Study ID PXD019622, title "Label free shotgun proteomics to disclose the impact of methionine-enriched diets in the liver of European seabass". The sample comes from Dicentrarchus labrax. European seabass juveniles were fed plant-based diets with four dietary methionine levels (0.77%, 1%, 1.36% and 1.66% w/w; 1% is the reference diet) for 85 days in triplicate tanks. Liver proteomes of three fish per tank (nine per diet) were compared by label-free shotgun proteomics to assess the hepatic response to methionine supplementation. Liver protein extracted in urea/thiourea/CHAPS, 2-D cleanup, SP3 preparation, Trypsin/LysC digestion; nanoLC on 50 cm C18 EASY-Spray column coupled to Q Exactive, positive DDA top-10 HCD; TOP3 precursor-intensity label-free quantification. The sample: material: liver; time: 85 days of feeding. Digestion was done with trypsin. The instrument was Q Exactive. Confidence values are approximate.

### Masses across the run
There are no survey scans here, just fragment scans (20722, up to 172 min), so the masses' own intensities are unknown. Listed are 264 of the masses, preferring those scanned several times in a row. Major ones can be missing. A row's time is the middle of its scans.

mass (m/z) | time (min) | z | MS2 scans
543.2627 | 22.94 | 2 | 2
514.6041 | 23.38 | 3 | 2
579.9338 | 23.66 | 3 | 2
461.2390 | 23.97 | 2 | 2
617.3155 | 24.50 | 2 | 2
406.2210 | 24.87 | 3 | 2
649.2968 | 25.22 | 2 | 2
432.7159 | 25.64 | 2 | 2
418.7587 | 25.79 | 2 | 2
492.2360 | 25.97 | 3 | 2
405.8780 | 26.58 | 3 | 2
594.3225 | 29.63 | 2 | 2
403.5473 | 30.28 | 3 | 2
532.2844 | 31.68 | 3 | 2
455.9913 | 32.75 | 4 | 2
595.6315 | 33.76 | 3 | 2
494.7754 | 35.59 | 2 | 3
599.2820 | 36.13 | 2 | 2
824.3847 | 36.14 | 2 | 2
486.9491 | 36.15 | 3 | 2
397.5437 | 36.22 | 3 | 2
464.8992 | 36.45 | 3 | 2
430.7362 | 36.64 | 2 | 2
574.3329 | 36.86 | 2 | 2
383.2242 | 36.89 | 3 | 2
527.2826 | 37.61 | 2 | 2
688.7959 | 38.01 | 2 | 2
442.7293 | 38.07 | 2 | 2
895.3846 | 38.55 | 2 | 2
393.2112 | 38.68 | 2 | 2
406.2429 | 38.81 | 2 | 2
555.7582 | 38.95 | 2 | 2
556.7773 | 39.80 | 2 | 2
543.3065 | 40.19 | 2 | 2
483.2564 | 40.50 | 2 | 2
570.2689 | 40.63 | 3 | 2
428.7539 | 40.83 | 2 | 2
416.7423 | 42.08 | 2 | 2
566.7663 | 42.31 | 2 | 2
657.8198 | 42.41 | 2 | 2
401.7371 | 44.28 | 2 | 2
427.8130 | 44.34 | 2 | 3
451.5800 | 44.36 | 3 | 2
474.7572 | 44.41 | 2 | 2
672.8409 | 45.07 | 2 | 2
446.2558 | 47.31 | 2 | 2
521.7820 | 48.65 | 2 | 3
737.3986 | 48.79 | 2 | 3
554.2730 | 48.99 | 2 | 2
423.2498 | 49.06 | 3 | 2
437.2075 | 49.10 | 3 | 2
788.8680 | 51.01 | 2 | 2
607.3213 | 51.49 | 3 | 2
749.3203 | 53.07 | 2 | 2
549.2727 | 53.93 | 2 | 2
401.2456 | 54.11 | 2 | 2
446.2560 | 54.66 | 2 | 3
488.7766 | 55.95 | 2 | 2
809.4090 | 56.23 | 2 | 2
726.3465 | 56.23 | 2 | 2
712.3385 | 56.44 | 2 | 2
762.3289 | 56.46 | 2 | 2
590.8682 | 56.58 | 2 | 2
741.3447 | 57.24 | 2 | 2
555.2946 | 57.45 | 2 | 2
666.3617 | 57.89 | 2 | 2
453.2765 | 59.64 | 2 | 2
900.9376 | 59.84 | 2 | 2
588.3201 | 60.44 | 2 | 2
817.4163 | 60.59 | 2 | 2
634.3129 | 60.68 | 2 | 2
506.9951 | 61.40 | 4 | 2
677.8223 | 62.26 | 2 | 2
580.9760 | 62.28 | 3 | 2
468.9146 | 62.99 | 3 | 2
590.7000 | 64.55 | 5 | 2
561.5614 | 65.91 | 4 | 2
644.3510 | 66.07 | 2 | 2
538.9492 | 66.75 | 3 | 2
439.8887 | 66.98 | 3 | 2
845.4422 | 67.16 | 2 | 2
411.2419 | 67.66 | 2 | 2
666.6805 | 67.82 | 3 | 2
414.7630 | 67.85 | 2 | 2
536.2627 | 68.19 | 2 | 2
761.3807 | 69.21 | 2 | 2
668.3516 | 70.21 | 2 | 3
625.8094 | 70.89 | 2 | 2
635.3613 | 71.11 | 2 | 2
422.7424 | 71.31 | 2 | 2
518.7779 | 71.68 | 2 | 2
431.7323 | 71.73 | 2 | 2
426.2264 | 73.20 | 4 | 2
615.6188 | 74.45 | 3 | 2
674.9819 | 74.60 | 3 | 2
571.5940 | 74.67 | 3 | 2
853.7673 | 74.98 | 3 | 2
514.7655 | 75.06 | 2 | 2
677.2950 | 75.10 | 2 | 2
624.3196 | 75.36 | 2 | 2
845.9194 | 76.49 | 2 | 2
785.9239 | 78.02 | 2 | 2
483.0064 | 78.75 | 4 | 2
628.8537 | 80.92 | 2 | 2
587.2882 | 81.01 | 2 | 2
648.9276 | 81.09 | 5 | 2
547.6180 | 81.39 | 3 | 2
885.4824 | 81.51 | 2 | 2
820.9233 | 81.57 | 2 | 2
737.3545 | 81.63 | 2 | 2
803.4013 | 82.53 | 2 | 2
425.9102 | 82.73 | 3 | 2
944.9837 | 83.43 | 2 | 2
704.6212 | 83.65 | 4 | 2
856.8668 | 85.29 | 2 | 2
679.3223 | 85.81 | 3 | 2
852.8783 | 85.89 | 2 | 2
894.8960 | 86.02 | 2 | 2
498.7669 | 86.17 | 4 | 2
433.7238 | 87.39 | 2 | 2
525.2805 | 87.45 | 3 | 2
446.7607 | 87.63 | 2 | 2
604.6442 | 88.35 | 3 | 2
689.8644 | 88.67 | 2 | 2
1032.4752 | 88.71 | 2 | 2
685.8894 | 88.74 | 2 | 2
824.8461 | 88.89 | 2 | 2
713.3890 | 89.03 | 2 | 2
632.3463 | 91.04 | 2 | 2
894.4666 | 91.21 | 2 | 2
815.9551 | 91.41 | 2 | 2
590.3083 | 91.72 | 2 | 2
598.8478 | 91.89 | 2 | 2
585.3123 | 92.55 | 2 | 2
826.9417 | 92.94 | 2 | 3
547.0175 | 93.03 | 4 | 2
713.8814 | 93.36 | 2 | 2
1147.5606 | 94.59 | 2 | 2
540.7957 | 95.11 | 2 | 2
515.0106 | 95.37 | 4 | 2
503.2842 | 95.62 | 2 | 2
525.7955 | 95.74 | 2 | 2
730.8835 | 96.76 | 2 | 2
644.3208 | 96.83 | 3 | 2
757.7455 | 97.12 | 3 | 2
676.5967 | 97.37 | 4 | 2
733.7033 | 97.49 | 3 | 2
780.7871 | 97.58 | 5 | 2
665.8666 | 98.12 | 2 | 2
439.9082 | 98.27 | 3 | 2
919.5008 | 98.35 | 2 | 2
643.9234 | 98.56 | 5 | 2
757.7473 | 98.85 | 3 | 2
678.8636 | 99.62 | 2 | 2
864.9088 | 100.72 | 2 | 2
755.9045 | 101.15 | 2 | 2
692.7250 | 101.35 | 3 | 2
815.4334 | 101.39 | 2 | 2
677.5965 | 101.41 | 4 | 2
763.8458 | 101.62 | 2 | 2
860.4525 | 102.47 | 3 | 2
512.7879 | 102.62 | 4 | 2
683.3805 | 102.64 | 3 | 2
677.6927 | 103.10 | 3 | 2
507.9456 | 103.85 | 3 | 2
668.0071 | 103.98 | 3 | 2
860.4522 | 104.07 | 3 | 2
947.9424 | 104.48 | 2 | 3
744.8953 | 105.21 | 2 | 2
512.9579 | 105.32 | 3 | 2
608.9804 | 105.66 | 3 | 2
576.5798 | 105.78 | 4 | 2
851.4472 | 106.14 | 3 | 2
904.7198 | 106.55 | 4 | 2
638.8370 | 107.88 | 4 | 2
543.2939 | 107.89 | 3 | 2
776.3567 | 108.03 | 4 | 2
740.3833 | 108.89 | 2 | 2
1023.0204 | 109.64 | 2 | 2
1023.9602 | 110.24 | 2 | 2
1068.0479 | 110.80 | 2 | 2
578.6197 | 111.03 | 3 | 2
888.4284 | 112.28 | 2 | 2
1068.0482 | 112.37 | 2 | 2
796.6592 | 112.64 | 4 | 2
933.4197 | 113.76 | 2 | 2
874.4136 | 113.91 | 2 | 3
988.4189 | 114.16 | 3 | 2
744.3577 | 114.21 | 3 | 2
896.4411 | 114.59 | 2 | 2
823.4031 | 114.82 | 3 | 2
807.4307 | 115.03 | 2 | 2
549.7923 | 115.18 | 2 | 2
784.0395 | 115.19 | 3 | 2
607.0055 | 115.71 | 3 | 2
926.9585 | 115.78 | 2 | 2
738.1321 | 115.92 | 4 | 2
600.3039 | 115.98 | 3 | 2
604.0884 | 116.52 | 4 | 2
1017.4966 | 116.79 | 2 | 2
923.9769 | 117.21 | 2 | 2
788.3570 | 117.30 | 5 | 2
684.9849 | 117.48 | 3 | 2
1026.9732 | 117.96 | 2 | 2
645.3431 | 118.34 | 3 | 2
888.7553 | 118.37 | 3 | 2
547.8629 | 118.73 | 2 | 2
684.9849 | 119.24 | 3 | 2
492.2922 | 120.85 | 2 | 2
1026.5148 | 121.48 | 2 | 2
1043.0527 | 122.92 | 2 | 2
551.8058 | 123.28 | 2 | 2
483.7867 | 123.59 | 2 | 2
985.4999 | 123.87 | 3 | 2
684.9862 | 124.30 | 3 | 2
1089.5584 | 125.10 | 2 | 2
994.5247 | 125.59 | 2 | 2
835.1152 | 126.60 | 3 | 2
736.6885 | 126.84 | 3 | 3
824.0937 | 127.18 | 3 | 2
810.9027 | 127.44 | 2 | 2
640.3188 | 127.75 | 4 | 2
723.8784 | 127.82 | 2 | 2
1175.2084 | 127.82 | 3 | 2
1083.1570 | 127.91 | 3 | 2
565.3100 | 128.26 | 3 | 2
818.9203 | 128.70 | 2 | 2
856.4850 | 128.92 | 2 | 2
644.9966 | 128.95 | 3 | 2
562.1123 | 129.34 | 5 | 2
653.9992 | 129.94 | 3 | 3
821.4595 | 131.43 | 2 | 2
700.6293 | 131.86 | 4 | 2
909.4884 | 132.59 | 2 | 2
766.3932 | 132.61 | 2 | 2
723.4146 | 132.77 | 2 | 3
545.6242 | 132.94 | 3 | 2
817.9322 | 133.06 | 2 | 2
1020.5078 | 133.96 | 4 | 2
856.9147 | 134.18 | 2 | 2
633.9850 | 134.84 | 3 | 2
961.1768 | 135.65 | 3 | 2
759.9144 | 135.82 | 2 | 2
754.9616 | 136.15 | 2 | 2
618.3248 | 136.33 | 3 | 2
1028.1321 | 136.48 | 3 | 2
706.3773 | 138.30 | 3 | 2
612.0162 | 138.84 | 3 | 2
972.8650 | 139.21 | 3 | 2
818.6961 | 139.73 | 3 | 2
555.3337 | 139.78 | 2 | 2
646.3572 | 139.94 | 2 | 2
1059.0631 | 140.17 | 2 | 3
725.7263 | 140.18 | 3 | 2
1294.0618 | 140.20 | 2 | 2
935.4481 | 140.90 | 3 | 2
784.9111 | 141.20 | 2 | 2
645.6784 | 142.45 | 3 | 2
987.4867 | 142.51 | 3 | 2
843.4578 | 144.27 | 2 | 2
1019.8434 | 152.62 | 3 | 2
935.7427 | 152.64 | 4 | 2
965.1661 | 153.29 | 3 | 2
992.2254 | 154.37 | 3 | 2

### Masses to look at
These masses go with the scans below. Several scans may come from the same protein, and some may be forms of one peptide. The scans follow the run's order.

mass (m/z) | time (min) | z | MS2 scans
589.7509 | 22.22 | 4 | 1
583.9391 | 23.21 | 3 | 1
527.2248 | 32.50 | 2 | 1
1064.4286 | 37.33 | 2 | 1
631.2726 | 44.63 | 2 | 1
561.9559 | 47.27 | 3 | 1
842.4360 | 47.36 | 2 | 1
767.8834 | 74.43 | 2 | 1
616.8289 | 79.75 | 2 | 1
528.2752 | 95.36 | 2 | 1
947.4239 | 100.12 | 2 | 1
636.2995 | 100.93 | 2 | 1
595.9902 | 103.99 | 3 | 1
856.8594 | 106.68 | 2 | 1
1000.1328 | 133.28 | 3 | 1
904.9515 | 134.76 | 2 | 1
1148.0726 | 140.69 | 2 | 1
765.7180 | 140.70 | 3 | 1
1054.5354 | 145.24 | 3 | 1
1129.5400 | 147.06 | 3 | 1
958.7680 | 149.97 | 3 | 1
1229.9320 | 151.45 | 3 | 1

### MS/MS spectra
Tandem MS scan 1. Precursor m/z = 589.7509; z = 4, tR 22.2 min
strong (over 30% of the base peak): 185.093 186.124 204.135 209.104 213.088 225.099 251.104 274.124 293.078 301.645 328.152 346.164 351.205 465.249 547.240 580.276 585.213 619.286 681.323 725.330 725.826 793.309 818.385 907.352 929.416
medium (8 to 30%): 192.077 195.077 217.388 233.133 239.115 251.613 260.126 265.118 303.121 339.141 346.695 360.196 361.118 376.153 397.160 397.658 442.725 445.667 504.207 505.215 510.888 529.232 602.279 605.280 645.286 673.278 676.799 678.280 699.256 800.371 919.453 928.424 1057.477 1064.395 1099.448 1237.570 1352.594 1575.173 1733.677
Matches:
- AHHSNMDNPDYQQHTDNFGK - 99%
Peak annotations: 204.135 y_2 | 351.205 y_3 | 465.249 y_4 | 580.276 y_5 | 681.323 y_6 | 818.385 y_7 | 1237.570 y_10 | 619.286 y_10++ | 1352.594 y_11 | 676.799 y_11++ | 725.330 y_12++ | 209.104 b_2 | 346.164 b_3 | 547.240 b_5 | 274.124 b_5++ | 678.280 b_6 | 793.309 b_7 | 397.160 b_7++ | 907.352 b_8 | 303.121 b_8+++ | 186.124 y_2-H2O | 800.371 y_7-H2O | 928.424 y_8-H2O | 929.416 y_8-NH3 | 1057.477 y_9-NH3 | 328.152 b_3-H2O | 529.232 b_5-H2O | 265.118 b_5-H2O++ | 445.667 b_8-NH3++ | 185.093 int. PD-CO | 213.088 int. PD | 225.099 int. HS | 239.115 int. HT | 339.141 int. HSN | 361.118 int. NMD | 376.153 int. PDY | 504.207 int. PDYQ | 725.826 y_12++ 13C

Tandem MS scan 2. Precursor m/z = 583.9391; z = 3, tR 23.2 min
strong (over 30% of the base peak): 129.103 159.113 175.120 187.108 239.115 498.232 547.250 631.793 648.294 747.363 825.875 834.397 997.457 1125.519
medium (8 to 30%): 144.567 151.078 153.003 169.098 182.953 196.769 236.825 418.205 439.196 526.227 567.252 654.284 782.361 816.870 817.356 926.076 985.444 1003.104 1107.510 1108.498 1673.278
Matches:
- VSAETHQYSVTEQDR - 99%
Peak annotations: 175.120 y_1 | 418.205 y_3 | 547.250 y_4 | 648.294 y_5 | 747.363 y_6 | 834.397 y_7 | 997.457 y_8 | 1125.519 y_9 | 631.793 y_10++ | 782.361 y_13++ | 825.875 y_14++ | 187.108 b_2 | 1107.510 y_9-H2O | 1108.498 y_9-NH3 | 816.870 y_14-H2O++ | 169.098 b_2-H2O | 985.444 b_9-H2O | 159.113 a_2 | 239.115 int. TH | 439.196 int. AETH

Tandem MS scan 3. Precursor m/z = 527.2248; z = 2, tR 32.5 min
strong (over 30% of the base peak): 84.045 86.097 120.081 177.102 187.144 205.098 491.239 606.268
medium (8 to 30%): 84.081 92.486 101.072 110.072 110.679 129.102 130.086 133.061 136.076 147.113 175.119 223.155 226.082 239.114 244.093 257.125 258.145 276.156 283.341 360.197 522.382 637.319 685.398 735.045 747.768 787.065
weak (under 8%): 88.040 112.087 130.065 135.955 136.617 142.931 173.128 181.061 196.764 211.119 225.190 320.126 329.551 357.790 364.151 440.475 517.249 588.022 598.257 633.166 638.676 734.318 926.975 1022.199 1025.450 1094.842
Matches:
- GFDQDMANR - 99%
Peak annotations: 175.119 y_1 | 360.197 y_3 | 491.239 y_4 | 606.268 y_5 | 734.318 y_6 | 205.098 b_2 | 320.126 b_3 | 177.102 a_2 | 84.045 immonium Q-NH3 | 88.040 immonium D | 101.072 immonium Q | 112.087 immonium R-NH3 | 120.081 immonium F

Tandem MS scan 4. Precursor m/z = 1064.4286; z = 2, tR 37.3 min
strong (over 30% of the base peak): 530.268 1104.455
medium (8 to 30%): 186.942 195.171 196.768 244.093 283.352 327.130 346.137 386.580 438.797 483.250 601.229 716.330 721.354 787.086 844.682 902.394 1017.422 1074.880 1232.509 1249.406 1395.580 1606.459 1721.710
Matches:
- GGEYPDNYQSDGEGEPGSGGR - 90%
Peak annotations: 530.268 y_6 | 716.330 y_8 | 902.394 y_10 | 1017.422 y_11 | 1104.455 y_12 | 1232.509 y_13 | 1395.580 y_14 | 1721.710 y_17 | 244.093 b_3 | 601.229 b_6-H2O | 327.130 int. PDN

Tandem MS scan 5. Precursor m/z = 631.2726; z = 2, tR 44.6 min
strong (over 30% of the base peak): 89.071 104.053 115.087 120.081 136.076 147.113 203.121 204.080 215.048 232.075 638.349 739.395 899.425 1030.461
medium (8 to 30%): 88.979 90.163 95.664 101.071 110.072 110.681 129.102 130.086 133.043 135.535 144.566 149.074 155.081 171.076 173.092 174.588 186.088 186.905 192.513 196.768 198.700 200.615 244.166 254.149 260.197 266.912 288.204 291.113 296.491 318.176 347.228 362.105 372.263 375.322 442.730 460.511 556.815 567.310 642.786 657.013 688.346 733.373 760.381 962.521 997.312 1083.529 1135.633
Matches:
- AC(+57.02)MC(+57.02)TAGYSLK - 99%
Peak annotations: 147.113 y_1 | 260.197 y_2 | 347.228 y_3 | 567.310 y_5 | 638.349 y_6 | 739.395 y_7 | 899.425 y_8 | 1030.461 y_9 | 232.075 b_2 | 129.102 y_1-H2O | 130.086 y_1-NH3 | 204.080 a_2 | 104.053 immonium M | 133.043 immonium C(cam) | 136.076 immonium Y

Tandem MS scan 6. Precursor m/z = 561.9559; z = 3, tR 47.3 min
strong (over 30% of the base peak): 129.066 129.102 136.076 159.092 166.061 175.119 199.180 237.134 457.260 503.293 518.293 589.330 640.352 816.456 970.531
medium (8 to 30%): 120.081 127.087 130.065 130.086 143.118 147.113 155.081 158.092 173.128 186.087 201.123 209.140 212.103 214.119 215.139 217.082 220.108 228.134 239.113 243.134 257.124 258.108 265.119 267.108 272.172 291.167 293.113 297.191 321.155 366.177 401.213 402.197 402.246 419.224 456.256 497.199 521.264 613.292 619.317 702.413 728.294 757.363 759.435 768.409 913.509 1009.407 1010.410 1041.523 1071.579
Matches:
- GAEAANVTGPGGIAVQGSK - 90%
Peak annotations: 147.113 y_1 | 291.167 y_3 | 419.224 y_4 | 518.293 y_5 | 589.330 y_6 | 702.413 y_7 | 759.435 y_8 | 816.456 y_9 | 913.509 y_10 | 457.260 y_10++ | 970.531 y_11 | 1071.579 y_12 | 129.066 b_2 | 258.108 b_3 | 613.292 b_7 | 129.102 y_1-H2O | 130.086 y_1-NH3 | 401.213 y_4-H2O | 402.197 y_4-NH3 | 497.199 b_6-NH3 | 212.103 int. GPG | 228.134 int. GGI | 257.124 int. AAN

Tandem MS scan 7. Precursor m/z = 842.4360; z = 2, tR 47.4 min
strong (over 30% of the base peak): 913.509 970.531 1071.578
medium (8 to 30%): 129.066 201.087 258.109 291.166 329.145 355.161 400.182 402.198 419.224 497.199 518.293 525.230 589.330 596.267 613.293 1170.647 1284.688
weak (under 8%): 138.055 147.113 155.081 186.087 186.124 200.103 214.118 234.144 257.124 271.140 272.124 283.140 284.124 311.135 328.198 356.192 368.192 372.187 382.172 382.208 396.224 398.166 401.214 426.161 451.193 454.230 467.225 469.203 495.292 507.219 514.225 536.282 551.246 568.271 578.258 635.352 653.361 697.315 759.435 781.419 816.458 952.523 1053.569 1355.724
Same neutral mass as scan 6, at another charge and at about the same time. The peaks in common include scan 6's y_4, y_5, y_6, y_8, y_9, y_10, y_11 and y_12.
Matches:
- GAEAANVTGPGGIAVQGSK - 99%
Peak annotations: 147.113 y_1 | 234.144 y_2 | 291.166 y_3 | 419.224 y_4 | 518.293 y_5 | 589.330 y_6 | 759.435 y_8 | 816.458 y_9 | 913.509 y_10 | 970.531 y_11 | 1071.578 y_12 | 1170.647 y_13 | 1284.688 y_14 | 1355.724 y_15 | 129.066 b_2 | 258.109 b_3 | 329.145 b_4 | 400.182 b_5 | 514.225 b_6 | 613.293 b_7 | 401.214 y_4-H2O | 402.198 y_4-NH3 | 952.523 y_11-H2O | 1053.569 y_12-H2O | 311.135 b_4-H2O | 382.172 b_5-H2O | 497.199 b_6-NH3 | 596.267 b_7-NH3 | 697.315 b_8-NH3 | 372.187 a_5 | 155.081 int. GP | 186.087 int. AN | 186.124 int. NV-CO | 201.087 int. AE | 214.118 int. NV | 257.124 int. AAN | 272.124 int. AEA | 356.192 int. AANV | 396.224 int. PGGIA | 495.292 int. PGGIAV

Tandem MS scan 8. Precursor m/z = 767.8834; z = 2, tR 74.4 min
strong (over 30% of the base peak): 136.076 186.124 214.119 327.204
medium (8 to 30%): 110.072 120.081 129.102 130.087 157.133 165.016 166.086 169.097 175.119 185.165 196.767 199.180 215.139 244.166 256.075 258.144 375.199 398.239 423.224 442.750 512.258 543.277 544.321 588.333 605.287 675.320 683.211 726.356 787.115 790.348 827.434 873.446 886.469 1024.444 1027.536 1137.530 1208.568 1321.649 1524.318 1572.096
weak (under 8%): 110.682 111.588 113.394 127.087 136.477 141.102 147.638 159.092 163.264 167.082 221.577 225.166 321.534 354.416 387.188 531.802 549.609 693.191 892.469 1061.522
Matches:
- NVIALSFDYHGGGGK - 99%
Peak annotations: 375.199 y_5 | 512.258 y_6 | 675.320 y_7 | 790.348 y_8 | 1024.444 y_10 | 1137.530 y_11 | 1208.568 y_12 | 1321.649 y_13 | 214.119 b_2 | 327.204 b_3 | 398.239 b_4 | 129.102 y_1-H2O | 130.087 y_1-NH3 | 186.124 a_2 | 110.072 immonium H | 120.081 immonium F | 136.076 immonium Y

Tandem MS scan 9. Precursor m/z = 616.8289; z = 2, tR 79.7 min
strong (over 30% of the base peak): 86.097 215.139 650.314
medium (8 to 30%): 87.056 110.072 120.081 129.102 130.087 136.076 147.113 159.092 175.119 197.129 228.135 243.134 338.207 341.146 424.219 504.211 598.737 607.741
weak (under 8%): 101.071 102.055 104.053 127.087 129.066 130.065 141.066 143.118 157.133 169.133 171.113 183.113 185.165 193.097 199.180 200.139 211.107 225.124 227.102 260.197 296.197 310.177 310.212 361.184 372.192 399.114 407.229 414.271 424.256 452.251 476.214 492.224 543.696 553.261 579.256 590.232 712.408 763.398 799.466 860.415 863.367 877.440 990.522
Matches:
- ELLNIPENYK - 99%
Peak annotations: 147.113 y_1 | 310.177 y_2 | 424.219 y_3 | 553.261 y_4 | 650.314 y_5 | 763.398 y_6 | 877.440 y_7 | 990.522 y_8 | 243.134 b_2 | 129.102 y_1-H2O | 130.087 y_1-NH3 | 860.415 y_7-NH3 | 225.124 b_2-H2O | 338.207 b_3-H2O | 452.251 b_4-H2O | 102.055 a_1 | 215.139 a_2 | 200.139 int. LN-CO | 227.102 int. PE | 228.135 int. LN | 341.146 int. PEN | 504.211 int. PENY | 86.097 immonium L/I | 87.056 immonium N | 136.076 immonium Y

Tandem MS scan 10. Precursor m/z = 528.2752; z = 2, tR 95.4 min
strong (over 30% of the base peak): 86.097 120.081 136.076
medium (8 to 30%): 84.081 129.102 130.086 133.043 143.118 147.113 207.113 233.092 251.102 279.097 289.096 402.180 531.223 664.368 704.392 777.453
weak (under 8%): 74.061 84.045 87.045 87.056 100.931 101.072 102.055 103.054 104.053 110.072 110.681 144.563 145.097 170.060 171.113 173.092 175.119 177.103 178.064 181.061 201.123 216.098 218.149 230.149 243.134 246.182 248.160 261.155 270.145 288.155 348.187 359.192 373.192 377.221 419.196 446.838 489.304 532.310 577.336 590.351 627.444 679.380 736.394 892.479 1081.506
Matches:
- YDISSLMVK - 99%
Peak annotations: 147.113 y_1 | 246.182 y_2 | 377.221 y_3 | 577.336 y_5 | 664.368 y_6 | 777.453 y_7 | 892.479 y_8 | 279.097 b_2 | 129.102 y_1-H2O | 130.086 y_1-NH3 | 251.102 a_2 | 270.145 int. ISS-H2O | 288.155 int. ISS | 419.196 int. SSLM | 84.081 immonium K-NH3 | 86.097 immonium L/I | 104.053 immonium M | 136.076 immonium Y
Looks chimeric with: LGFGFAISGGK [z=2] - 171.113 b_2 | 261.155 y_3 | 348.187 y_4 | 532.310 y_6 | 679.380 y_7 | 736.394 y_8

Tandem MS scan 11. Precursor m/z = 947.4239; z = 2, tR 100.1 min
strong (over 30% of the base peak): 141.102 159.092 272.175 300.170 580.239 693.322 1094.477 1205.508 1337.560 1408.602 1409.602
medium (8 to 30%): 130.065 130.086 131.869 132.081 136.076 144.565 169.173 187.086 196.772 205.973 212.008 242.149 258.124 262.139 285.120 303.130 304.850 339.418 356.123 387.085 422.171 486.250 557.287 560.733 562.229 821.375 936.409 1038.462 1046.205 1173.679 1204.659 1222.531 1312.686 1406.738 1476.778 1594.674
Matches:
- LWWADQGTDQIGTC(+57.02)DK - 99%
Peak annotations: 262.139 y_2 | 422.171 y_3 | 580.239 y_5 | 693.322 y_6 | 821.375 y_7 | 936.409 y_8 | 1094.477 y_10 | 1222.531 y_11 | 1337.560 y_12 | 1408.602 y_13 | 1594.674 y_14 | 300.170 b_2 | 486.250 b_3 | 557.287 b_4 | 130.086 y_1-NH3 | 562.229 y_5-H2O | 1205.508 y_11-NH3 | 272.175 a_2 | 242.149 int. QI | 258.124 int. WA | 159.092 immonium W | 1409.602 y_13 13C

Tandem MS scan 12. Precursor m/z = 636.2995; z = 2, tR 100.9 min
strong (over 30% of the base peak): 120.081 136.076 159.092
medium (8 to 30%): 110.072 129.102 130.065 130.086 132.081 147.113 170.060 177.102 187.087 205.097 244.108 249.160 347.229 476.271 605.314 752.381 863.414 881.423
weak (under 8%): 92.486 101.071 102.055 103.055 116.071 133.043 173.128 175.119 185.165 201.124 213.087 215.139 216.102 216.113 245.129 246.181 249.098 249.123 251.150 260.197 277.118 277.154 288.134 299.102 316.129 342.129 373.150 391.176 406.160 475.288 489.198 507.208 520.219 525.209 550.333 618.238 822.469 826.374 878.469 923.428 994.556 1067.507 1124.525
Matches:
- FGWEFEETVK - 99%
Peak annotations: 147.113 y_1 | 246.181 y_2 | 347.229 y_3 | 476.271 y_4 | 605.314 y_5 | 752.381 y_6 | 881.423 y_7 | 1067.507 y_8 | 1124.525 y_9 | 205.097 b_2 | 391.176 b_3 | 520.219 b_4 | 129.102 y_1-H2O | 130.086 y_1-NH3 | 863.414 y_7-H2O | 187.087 b_2-H2O | 177.102 a_2 | 173.128 int. TV-CO | 201.124 int. TV | 216.113 int. GW-CO | 244.108 int. GW | 249.123 int. EF-CO | 277.118 int. EF | 288.134 int. WE-CO | 316.129 int. WE | 373.150 int. GWE | 406.160 int. EFE | 507.208 int. FEET | 102.055 immonium E | 120.081 immonium F | 159.092 immonium W

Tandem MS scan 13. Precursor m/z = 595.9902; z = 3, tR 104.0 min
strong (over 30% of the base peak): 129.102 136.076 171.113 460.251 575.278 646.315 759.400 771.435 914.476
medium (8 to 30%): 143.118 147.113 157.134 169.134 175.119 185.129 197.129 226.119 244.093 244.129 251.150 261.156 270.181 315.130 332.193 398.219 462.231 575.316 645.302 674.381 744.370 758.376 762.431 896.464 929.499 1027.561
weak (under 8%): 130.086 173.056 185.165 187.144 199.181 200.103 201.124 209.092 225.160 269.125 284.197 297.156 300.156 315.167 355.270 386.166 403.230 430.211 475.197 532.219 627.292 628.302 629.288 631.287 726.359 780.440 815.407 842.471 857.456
Matches:
- VAVIC(+57.02)GSGLGLLADGAANK - 99%
Peak annotations: 147.113 y_1 | 261.156 y_2 | 332.193 y_3 | 403.230 y_4 | 460.251 y_5 | 575.278 y_6 | 646.315 y_7 | 759.400 y_8 | 929.499 y_10 | 171.113 b_2 | 270.181 b_3 | 744.370 b_8 | 857.456 b_9 | 914.476 b_10 | 1027.561 b_11 | 129.102 y_1-H2O | 130.086 y_1-NH3 | 244.129 y_2-NH3 | 315.167 y_3-NH3 | 628.302 y_7-H2O | 629.288 y_7-NH3 | 726.359 b_8-H2O | 896.464 b_10-H2O | 143.118 a_2 | 157.134 int. LA-CO | 173.056 int. DG | 185.129 int. LA | 200.103 int. GAA | 244.093 int. ADG | 284.197 int. AVI | 300.156 int. LAD | 315.130 int. ADGA | 430.211 int. VIC(+57.02)G

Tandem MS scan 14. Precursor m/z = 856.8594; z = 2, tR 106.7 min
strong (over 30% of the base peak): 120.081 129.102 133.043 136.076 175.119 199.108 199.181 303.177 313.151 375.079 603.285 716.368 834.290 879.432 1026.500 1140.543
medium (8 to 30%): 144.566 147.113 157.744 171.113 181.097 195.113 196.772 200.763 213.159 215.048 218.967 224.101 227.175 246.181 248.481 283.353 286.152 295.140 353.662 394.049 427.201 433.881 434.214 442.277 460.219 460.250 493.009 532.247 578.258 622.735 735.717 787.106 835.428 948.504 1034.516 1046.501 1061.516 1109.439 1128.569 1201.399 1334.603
Matches:
- C(+39.99)AC(+57.02)PTNFYLANDQR - 75%
Peak annotations: 175.119 y_1 | 303.177 y_2 | 532.247 y_4 | 603.285 y_5 | 716.368 y_6 | 879.432 y_7 | 1026.500 y_8 | 1140.543 y_9 | 215.048 b_2 | 375.079 b_3 | 834.290 b_7 | 286.152 y_2-NH3 | 171.113 int. PT-CO | 181.097 int. PT-H2O | 199.108 int. PT | 295.140 int. PTN-H2O | 313.151 int. PTN | 460.219 int. PTNF | 120.081 immonium F | 133.043 immonium C(cam) | 136.076 immonium Y

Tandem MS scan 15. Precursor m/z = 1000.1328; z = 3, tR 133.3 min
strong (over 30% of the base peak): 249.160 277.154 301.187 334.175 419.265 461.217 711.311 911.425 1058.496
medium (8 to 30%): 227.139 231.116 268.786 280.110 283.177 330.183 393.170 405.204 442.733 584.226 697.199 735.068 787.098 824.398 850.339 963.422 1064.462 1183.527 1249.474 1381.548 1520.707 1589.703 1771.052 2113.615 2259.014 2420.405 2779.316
Matches:
- YLGIPGDKEYC(+57.02)ITSDDLFSLSYC(+57.02)PGK - 90%
Peak annotations: 301.187 y_3 | 461.217 y_4 | 711.311 y_6 | 824.398 y_7 | 911.425 y_8 | 1058.496 y_9 | 1589.703 y_14 | 277.154 b_2 | 334.175 b_3 | 283.177 y_3-H2O | 249.160 a_2

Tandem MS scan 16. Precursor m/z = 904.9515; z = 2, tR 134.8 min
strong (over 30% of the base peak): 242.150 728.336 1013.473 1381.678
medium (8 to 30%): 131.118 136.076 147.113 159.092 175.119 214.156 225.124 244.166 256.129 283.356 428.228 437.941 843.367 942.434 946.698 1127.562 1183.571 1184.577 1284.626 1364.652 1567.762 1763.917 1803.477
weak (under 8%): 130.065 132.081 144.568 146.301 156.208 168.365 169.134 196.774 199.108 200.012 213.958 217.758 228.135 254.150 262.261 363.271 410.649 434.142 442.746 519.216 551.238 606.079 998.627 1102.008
Matches:
- IQWPTGLAVDYFNER - 99%
Peak annotations: 175.119 y_1 | 728.336 y_5 | 843.367 y_6 | 942.434 y_7 | 1013.473 y_8 | 1183.571 y_10 | 1284.626 y_11 | 1381.678 y_12 | 1567.762 y_13 | 242.150 b_2 | 428.228 b_3 | 1364.652 y_12-NH3 | 225.124 b_2-NH3 | 214.156 a_2 | 199.108 int. PT | 256.129 int. PTG | 136.076 immonium Y | 159.092 immonium W | 1184.577 y_10 13C

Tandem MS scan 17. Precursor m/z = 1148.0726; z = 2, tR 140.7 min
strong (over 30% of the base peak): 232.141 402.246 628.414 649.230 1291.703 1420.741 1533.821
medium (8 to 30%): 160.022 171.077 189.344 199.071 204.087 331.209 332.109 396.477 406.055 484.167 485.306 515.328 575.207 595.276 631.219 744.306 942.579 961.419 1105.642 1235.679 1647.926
Matches:
- STESDEIIEGEYNTVLIAVGR - 99%
Peak annotations: 232.141 y_2 | 331.209 y_3 | 402.246 y_4 | 515.328 y_5 | 628.414 y_6 | 942.579 y_9 | 1105.642 y_10 | 1291.703 y_12 | 1420.741 y_13 | 1533.821 y_14 | 649.230 b_6 | 171.077 b_2-H2O | 631.219 b_6-H2O | 744.306 b_7-H2O | 332.109 int. ESD

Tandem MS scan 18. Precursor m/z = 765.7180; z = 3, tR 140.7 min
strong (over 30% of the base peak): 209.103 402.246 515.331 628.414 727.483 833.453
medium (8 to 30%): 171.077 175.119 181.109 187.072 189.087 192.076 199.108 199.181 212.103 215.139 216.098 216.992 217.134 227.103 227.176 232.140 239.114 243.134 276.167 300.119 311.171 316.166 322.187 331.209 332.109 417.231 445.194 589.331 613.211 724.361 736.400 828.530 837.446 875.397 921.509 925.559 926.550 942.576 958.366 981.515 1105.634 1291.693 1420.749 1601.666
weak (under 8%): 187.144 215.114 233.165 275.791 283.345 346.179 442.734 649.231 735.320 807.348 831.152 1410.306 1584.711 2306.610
The same neutral mass as scan 17, in a different charge state and at about the same time. Shared peaks include scan 17's y_3, y_4, y_5, y_6, y_9, y_10, y_12 and y_13.
Matches:
- STESDEIIEGEYNTVLIAVGR - 99%
Peak annotations: 175.119 y_1 | 232.140 y_2 | 331.209 y_3 | 402.246 y_4 | 515.331 y_5 | 628.414 y_6 | 727.483 y_7 | 828.530 y_8 | 942.576 y_9 | 1105.634 y_10 | 1291.693 y_12 | 1420.749 y_13 | 189.087 b_2 | 649.231 b_6 | 875.397 b_8 | 215.114 y_2-NH3 | 171.077 b_2-H2O | 300.119 b_3-H2O | 187.072 int. EG | 199.181 int. II-CO | 215.139 int. EI-CO | 216.098 int. NT | 227.176 int. II | 243.134 int. EI | 332.109 int. ESD | 445.194 int. SDEI

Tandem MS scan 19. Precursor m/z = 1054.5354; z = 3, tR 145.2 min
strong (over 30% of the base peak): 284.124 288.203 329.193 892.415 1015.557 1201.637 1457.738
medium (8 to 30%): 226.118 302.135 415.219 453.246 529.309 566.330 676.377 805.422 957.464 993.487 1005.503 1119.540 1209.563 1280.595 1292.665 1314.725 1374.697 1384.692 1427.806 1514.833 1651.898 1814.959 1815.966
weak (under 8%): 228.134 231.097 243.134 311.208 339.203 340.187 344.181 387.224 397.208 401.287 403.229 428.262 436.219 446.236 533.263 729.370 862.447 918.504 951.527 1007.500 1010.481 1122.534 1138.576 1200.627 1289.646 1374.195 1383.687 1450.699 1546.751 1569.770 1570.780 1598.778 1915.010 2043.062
Matches:
- ATELYGQENIEVYHSLLWPLEFTVPGR - 99%
Peak annotations: 329.193 y_3 | 428.262 y_4 | 529.309 y_5 | 676.377 y_6 | 805.422 y_7 | 918.504 y_8 | 1015.557 y_9 | 1201.637 y_10 | 1314.725 y_11 | 1427.806 y_12 | 1514.833 y_13 | 1651.898 y_14 | 1814.959 y_15 | 2043.062 y_17 | 1292.665 y_22++ | 1374.195 y_23++ | 302.135 b_3 | 415.219 b_4 | 1119.540 b_10 | 284.124 b_3-H2O | 397.208 b_4-H2O | 387.224 a_4 | 228.134 int. NI | 231.097 int. TE | 243.134 int. EL | 340.187 int. PLE | 344.181 int. TEL | 1374.697 y_23++ 13C | 1815.966 y_15 13C

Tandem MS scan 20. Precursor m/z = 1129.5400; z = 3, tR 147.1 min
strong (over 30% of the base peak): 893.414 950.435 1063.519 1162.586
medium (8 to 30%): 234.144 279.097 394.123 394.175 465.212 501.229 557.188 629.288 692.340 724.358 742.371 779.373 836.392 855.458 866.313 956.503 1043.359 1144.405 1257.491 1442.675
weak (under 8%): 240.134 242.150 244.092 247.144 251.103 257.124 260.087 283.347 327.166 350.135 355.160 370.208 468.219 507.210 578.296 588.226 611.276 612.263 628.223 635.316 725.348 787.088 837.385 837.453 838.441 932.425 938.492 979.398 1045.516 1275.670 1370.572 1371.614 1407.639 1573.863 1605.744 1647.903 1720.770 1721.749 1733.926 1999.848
Matches:
- DGSLQQLLTGDNEAYDYDLIVIGGGSGGLAC(+57.02)SK - 99%
Peak annotations: 234.144 y_2 | 394.175 y_3 | 465.212 y_4 | 578.296 y_5 | 635.316 y_6 | 692.340 y_7 | 779.373 y_8 | 836.392 y_9 | 893.414 y_10 | 950.435 y_11 | 1063.519 y_12 | 1162.586 y_13 | 1275.670 y_14 | 260.087 b_3 | 501.229 b_5 | 629.288 b_6 | 742.371 b_7 | 855.458 b_8 | 956.503 b_9 | 1442.675 b_14 | 1605.744 b_15 | 1720.770 b_16 | 932.425 y_11-H2O | 1045.516 y_12-H2O | 355.160 b_4-H2O | 611.276 b_6-H2O | 612.263 b_6-NH3 | 724.358 b_7-H2O | 725.348 b_7-NH3 | 837.453 b_8-H2O | 938.492 b_9-H2O | 242.150 int. LQ | 244.092 int. NE | 251.103 int. YD-CO | 257.124 int. QQ | 279.097 int. YD | 350.135 int. AYD | 370.208 int. LQQ | 394.123 int. DYD | 507.210 int. DYDL | 557.188 int. YDYD

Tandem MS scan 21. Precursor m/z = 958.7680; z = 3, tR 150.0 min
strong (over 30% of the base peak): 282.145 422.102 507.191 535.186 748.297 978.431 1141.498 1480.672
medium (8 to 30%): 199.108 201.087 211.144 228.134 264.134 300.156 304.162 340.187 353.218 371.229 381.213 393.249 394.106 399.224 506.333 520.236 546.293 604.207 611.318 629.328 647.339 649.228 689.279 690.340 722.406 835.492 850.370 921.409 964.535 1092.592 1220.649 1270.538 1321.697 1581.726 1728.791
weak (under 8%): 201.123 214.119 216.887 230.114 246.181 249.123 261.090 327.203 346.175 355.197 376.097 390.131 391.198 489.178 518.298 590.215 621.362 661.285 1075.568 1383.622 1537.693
Matches:
- C(+39.99)DYINVPTTVFTPLEYGAC(+57.02)GLSEER - 70%
Peak annotations: 304.162 y_2 | 520.236 y_4 | 690.340 y_6 | 850.370 y_7 | 921.409 y_8 | 978.431 y_9 | 1141.498 y_10 | 1270.538 y_11 | 1383.622 y_12 | 1480.672 y_13 | 1581.726 y_14 | 1728.791 y_15 | 422.102 b_3 | 535.186 b_4 | 649.228 b_5 | 748.297 b_6 | 394.106 a_3 | 507.191 a_4 | 199.108 int. PT | 201.123 int. TV | 211.144 int. PL | 214.119 int. NV | 228.134 int. IN | 249.123 int. FT | 282.145 int. PTT-H2O | 300.156 int. PTT | 327.203 int. INV | 340.187 int. PLE | 346.175 int. FTP | 391.198 int. YIN | 399.224 int. VPTT | 546.293 int. PTTVF | 647.339 int. PTTVFT

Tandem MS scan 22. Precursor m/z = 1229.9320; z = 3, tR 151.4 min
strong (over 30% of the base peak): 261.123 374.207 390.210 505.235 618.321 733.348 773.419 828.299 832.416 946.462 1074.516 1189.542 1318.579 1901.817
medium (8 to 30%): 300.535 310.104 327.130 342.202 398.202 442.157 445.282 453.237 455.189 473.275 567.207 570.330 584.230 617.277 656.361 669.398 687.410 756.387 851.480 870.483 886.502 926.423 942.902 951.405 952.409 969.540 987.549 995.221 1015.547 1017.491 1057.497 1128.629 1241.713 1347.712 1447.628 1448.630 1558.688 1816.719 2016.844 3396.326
Matches: no confident match

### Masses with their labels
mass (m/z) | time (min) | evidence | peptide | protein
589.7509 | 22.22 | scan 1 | AHHSNMDNPDYQQHTDNFGK | ethanolamine-phosphate cytidylyltransferase (A0A8C4GQV5)
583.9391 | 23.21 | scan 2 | VSAETHQYSVTEQDR | Endoplasmic reticulum-Golgi intermediate compartment protein (A0A8C4F303)
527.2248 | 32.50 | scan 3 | GFDQDMANR | thioredoxin-disulfide reductase (NADPH) (A0A8C4EY79)
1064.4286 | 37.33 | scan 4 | GGEYPDNYQSDGEGEPGSGGR | ybx1
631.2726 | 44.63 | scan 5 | AC(+57.02)MC(+57.02)TAGYSLK | Low density lipoprotein receptor-related protein 1Ab (A0A8C4EJQ8)
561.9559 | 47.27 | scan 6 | GAEAANVTGPGGIAVQGSK | ybx1
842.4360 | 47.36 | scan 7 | GAEAANVTGPGGIAVQGSK | ybx1
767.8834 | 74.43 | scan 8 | NVIALSFDYHGGGGK | Low density lipoprotein receptor-related protein 1Ab (A0A8C4EJQ8)
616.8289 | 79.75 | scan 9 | ELLNIPENYK | psat1
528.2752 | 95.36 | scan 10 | YDISSLMVK | Endoplasmic reticulum-Golgi intermediate compartment protein (A0A8C4F303)
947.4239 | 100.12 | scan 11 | LWWADQGTDQIGTC(+57.02)DK | Low density lipoprotein receptor-related protein 1Ab (A0A8C4EJQ8)
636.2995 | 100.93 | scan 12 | FGWEFEETVK | thioredoxin-disulfide reductase (NADPH) (A0A8C4EY79)
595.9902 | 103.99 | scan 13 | VAVIC(+57.02)GSGLGLLADGAANK | pnp4b
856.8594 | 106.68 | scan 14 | C(+39.99)AC(+57.02)PTNFYLANDQR (uncertain) | Low density lipoprotein receptor-related protein 1Ab (A0A8C4EJQ8), if the peptide is right
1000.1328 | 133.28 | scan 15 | YLGIPGDKEYC(+57.02)ITSDDLFSLSYC(+57.02)PGK | thioredoxin-disulfide reductase (NADPH) (A0A8C4EY79)
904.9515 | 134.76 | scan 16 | IQWPTGLAVDYFNER | Low density lipoprotein receptor-related protein 1Ab (A0A8C4EJQ8)
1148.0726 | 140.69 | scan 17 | STESDEIIEGEYNTVLIAVGR | thioredoxin-disulfide reductase (NADPH) (A0A8C4EY79)
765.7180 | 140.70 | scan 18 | STESDEIIEGEYNTVLIAVGR | thioredoxin-disulfide reductase (NADPH) (A0A8C4EY79)
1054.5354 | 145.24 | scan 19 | ATELYGQENIEVYHSLLWPLEFTVPGR | thioredoxin-disulfide reductase (NADPH) (A0A8C4EY79)
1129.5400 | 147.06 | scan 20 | DGSLQQLLTGDNEAYDYDLIVIGGGSGGLAC(+57.02)SK | thioredoxin-disulfide reductase (NADPH) (A0A8C4EY79)
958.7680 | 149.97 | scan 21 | C(+39.99)DYINVPTTVFTPLEYGAC(+57.02)GLSEER (uncertain) | thioredoxin-disulfide reductase (NADPH) (A0A8C4EY79), if the peptide is right
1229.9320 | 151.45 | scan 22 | unknown | -

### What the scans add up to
- Scans 2 and 10: 2 peptides of Endoplasmic reticulum-Golgi intermediate compartment protein (LOC127352906, A0A8C4F303). These scans cover residues 298-312 and 330-338 of its 412 residues.
- Scans 3, 12, 15, 17, 18, 19 and 20: 6 peptides of thioredoxin-disulfide reductase (NADPH) (A0A8C4EY79). These scans cover residues 100-132, 189-198, 270-295, 330-338, 376-396 and 493-519 of its 602 residues. Scan 21 may belong here too.
- Scans 4, 6 and 7: 2 peptides of Y box binding protein 1 (ybx1, A0A8C4E8V4). These scans cover residues 100-118 and 138-158 of its 326 residues.
- Scans 5, 8, 11 and 16: 4 peptides of Low density lipoprotein receptor-related protein 1Ab (LOC127376798, A0A8C4EJQ8). These scans cover residues 1800-1815, 1869-1879, 2234-2248 and 4050-4064 of its 4566 residues. Scan 14 may belong here too.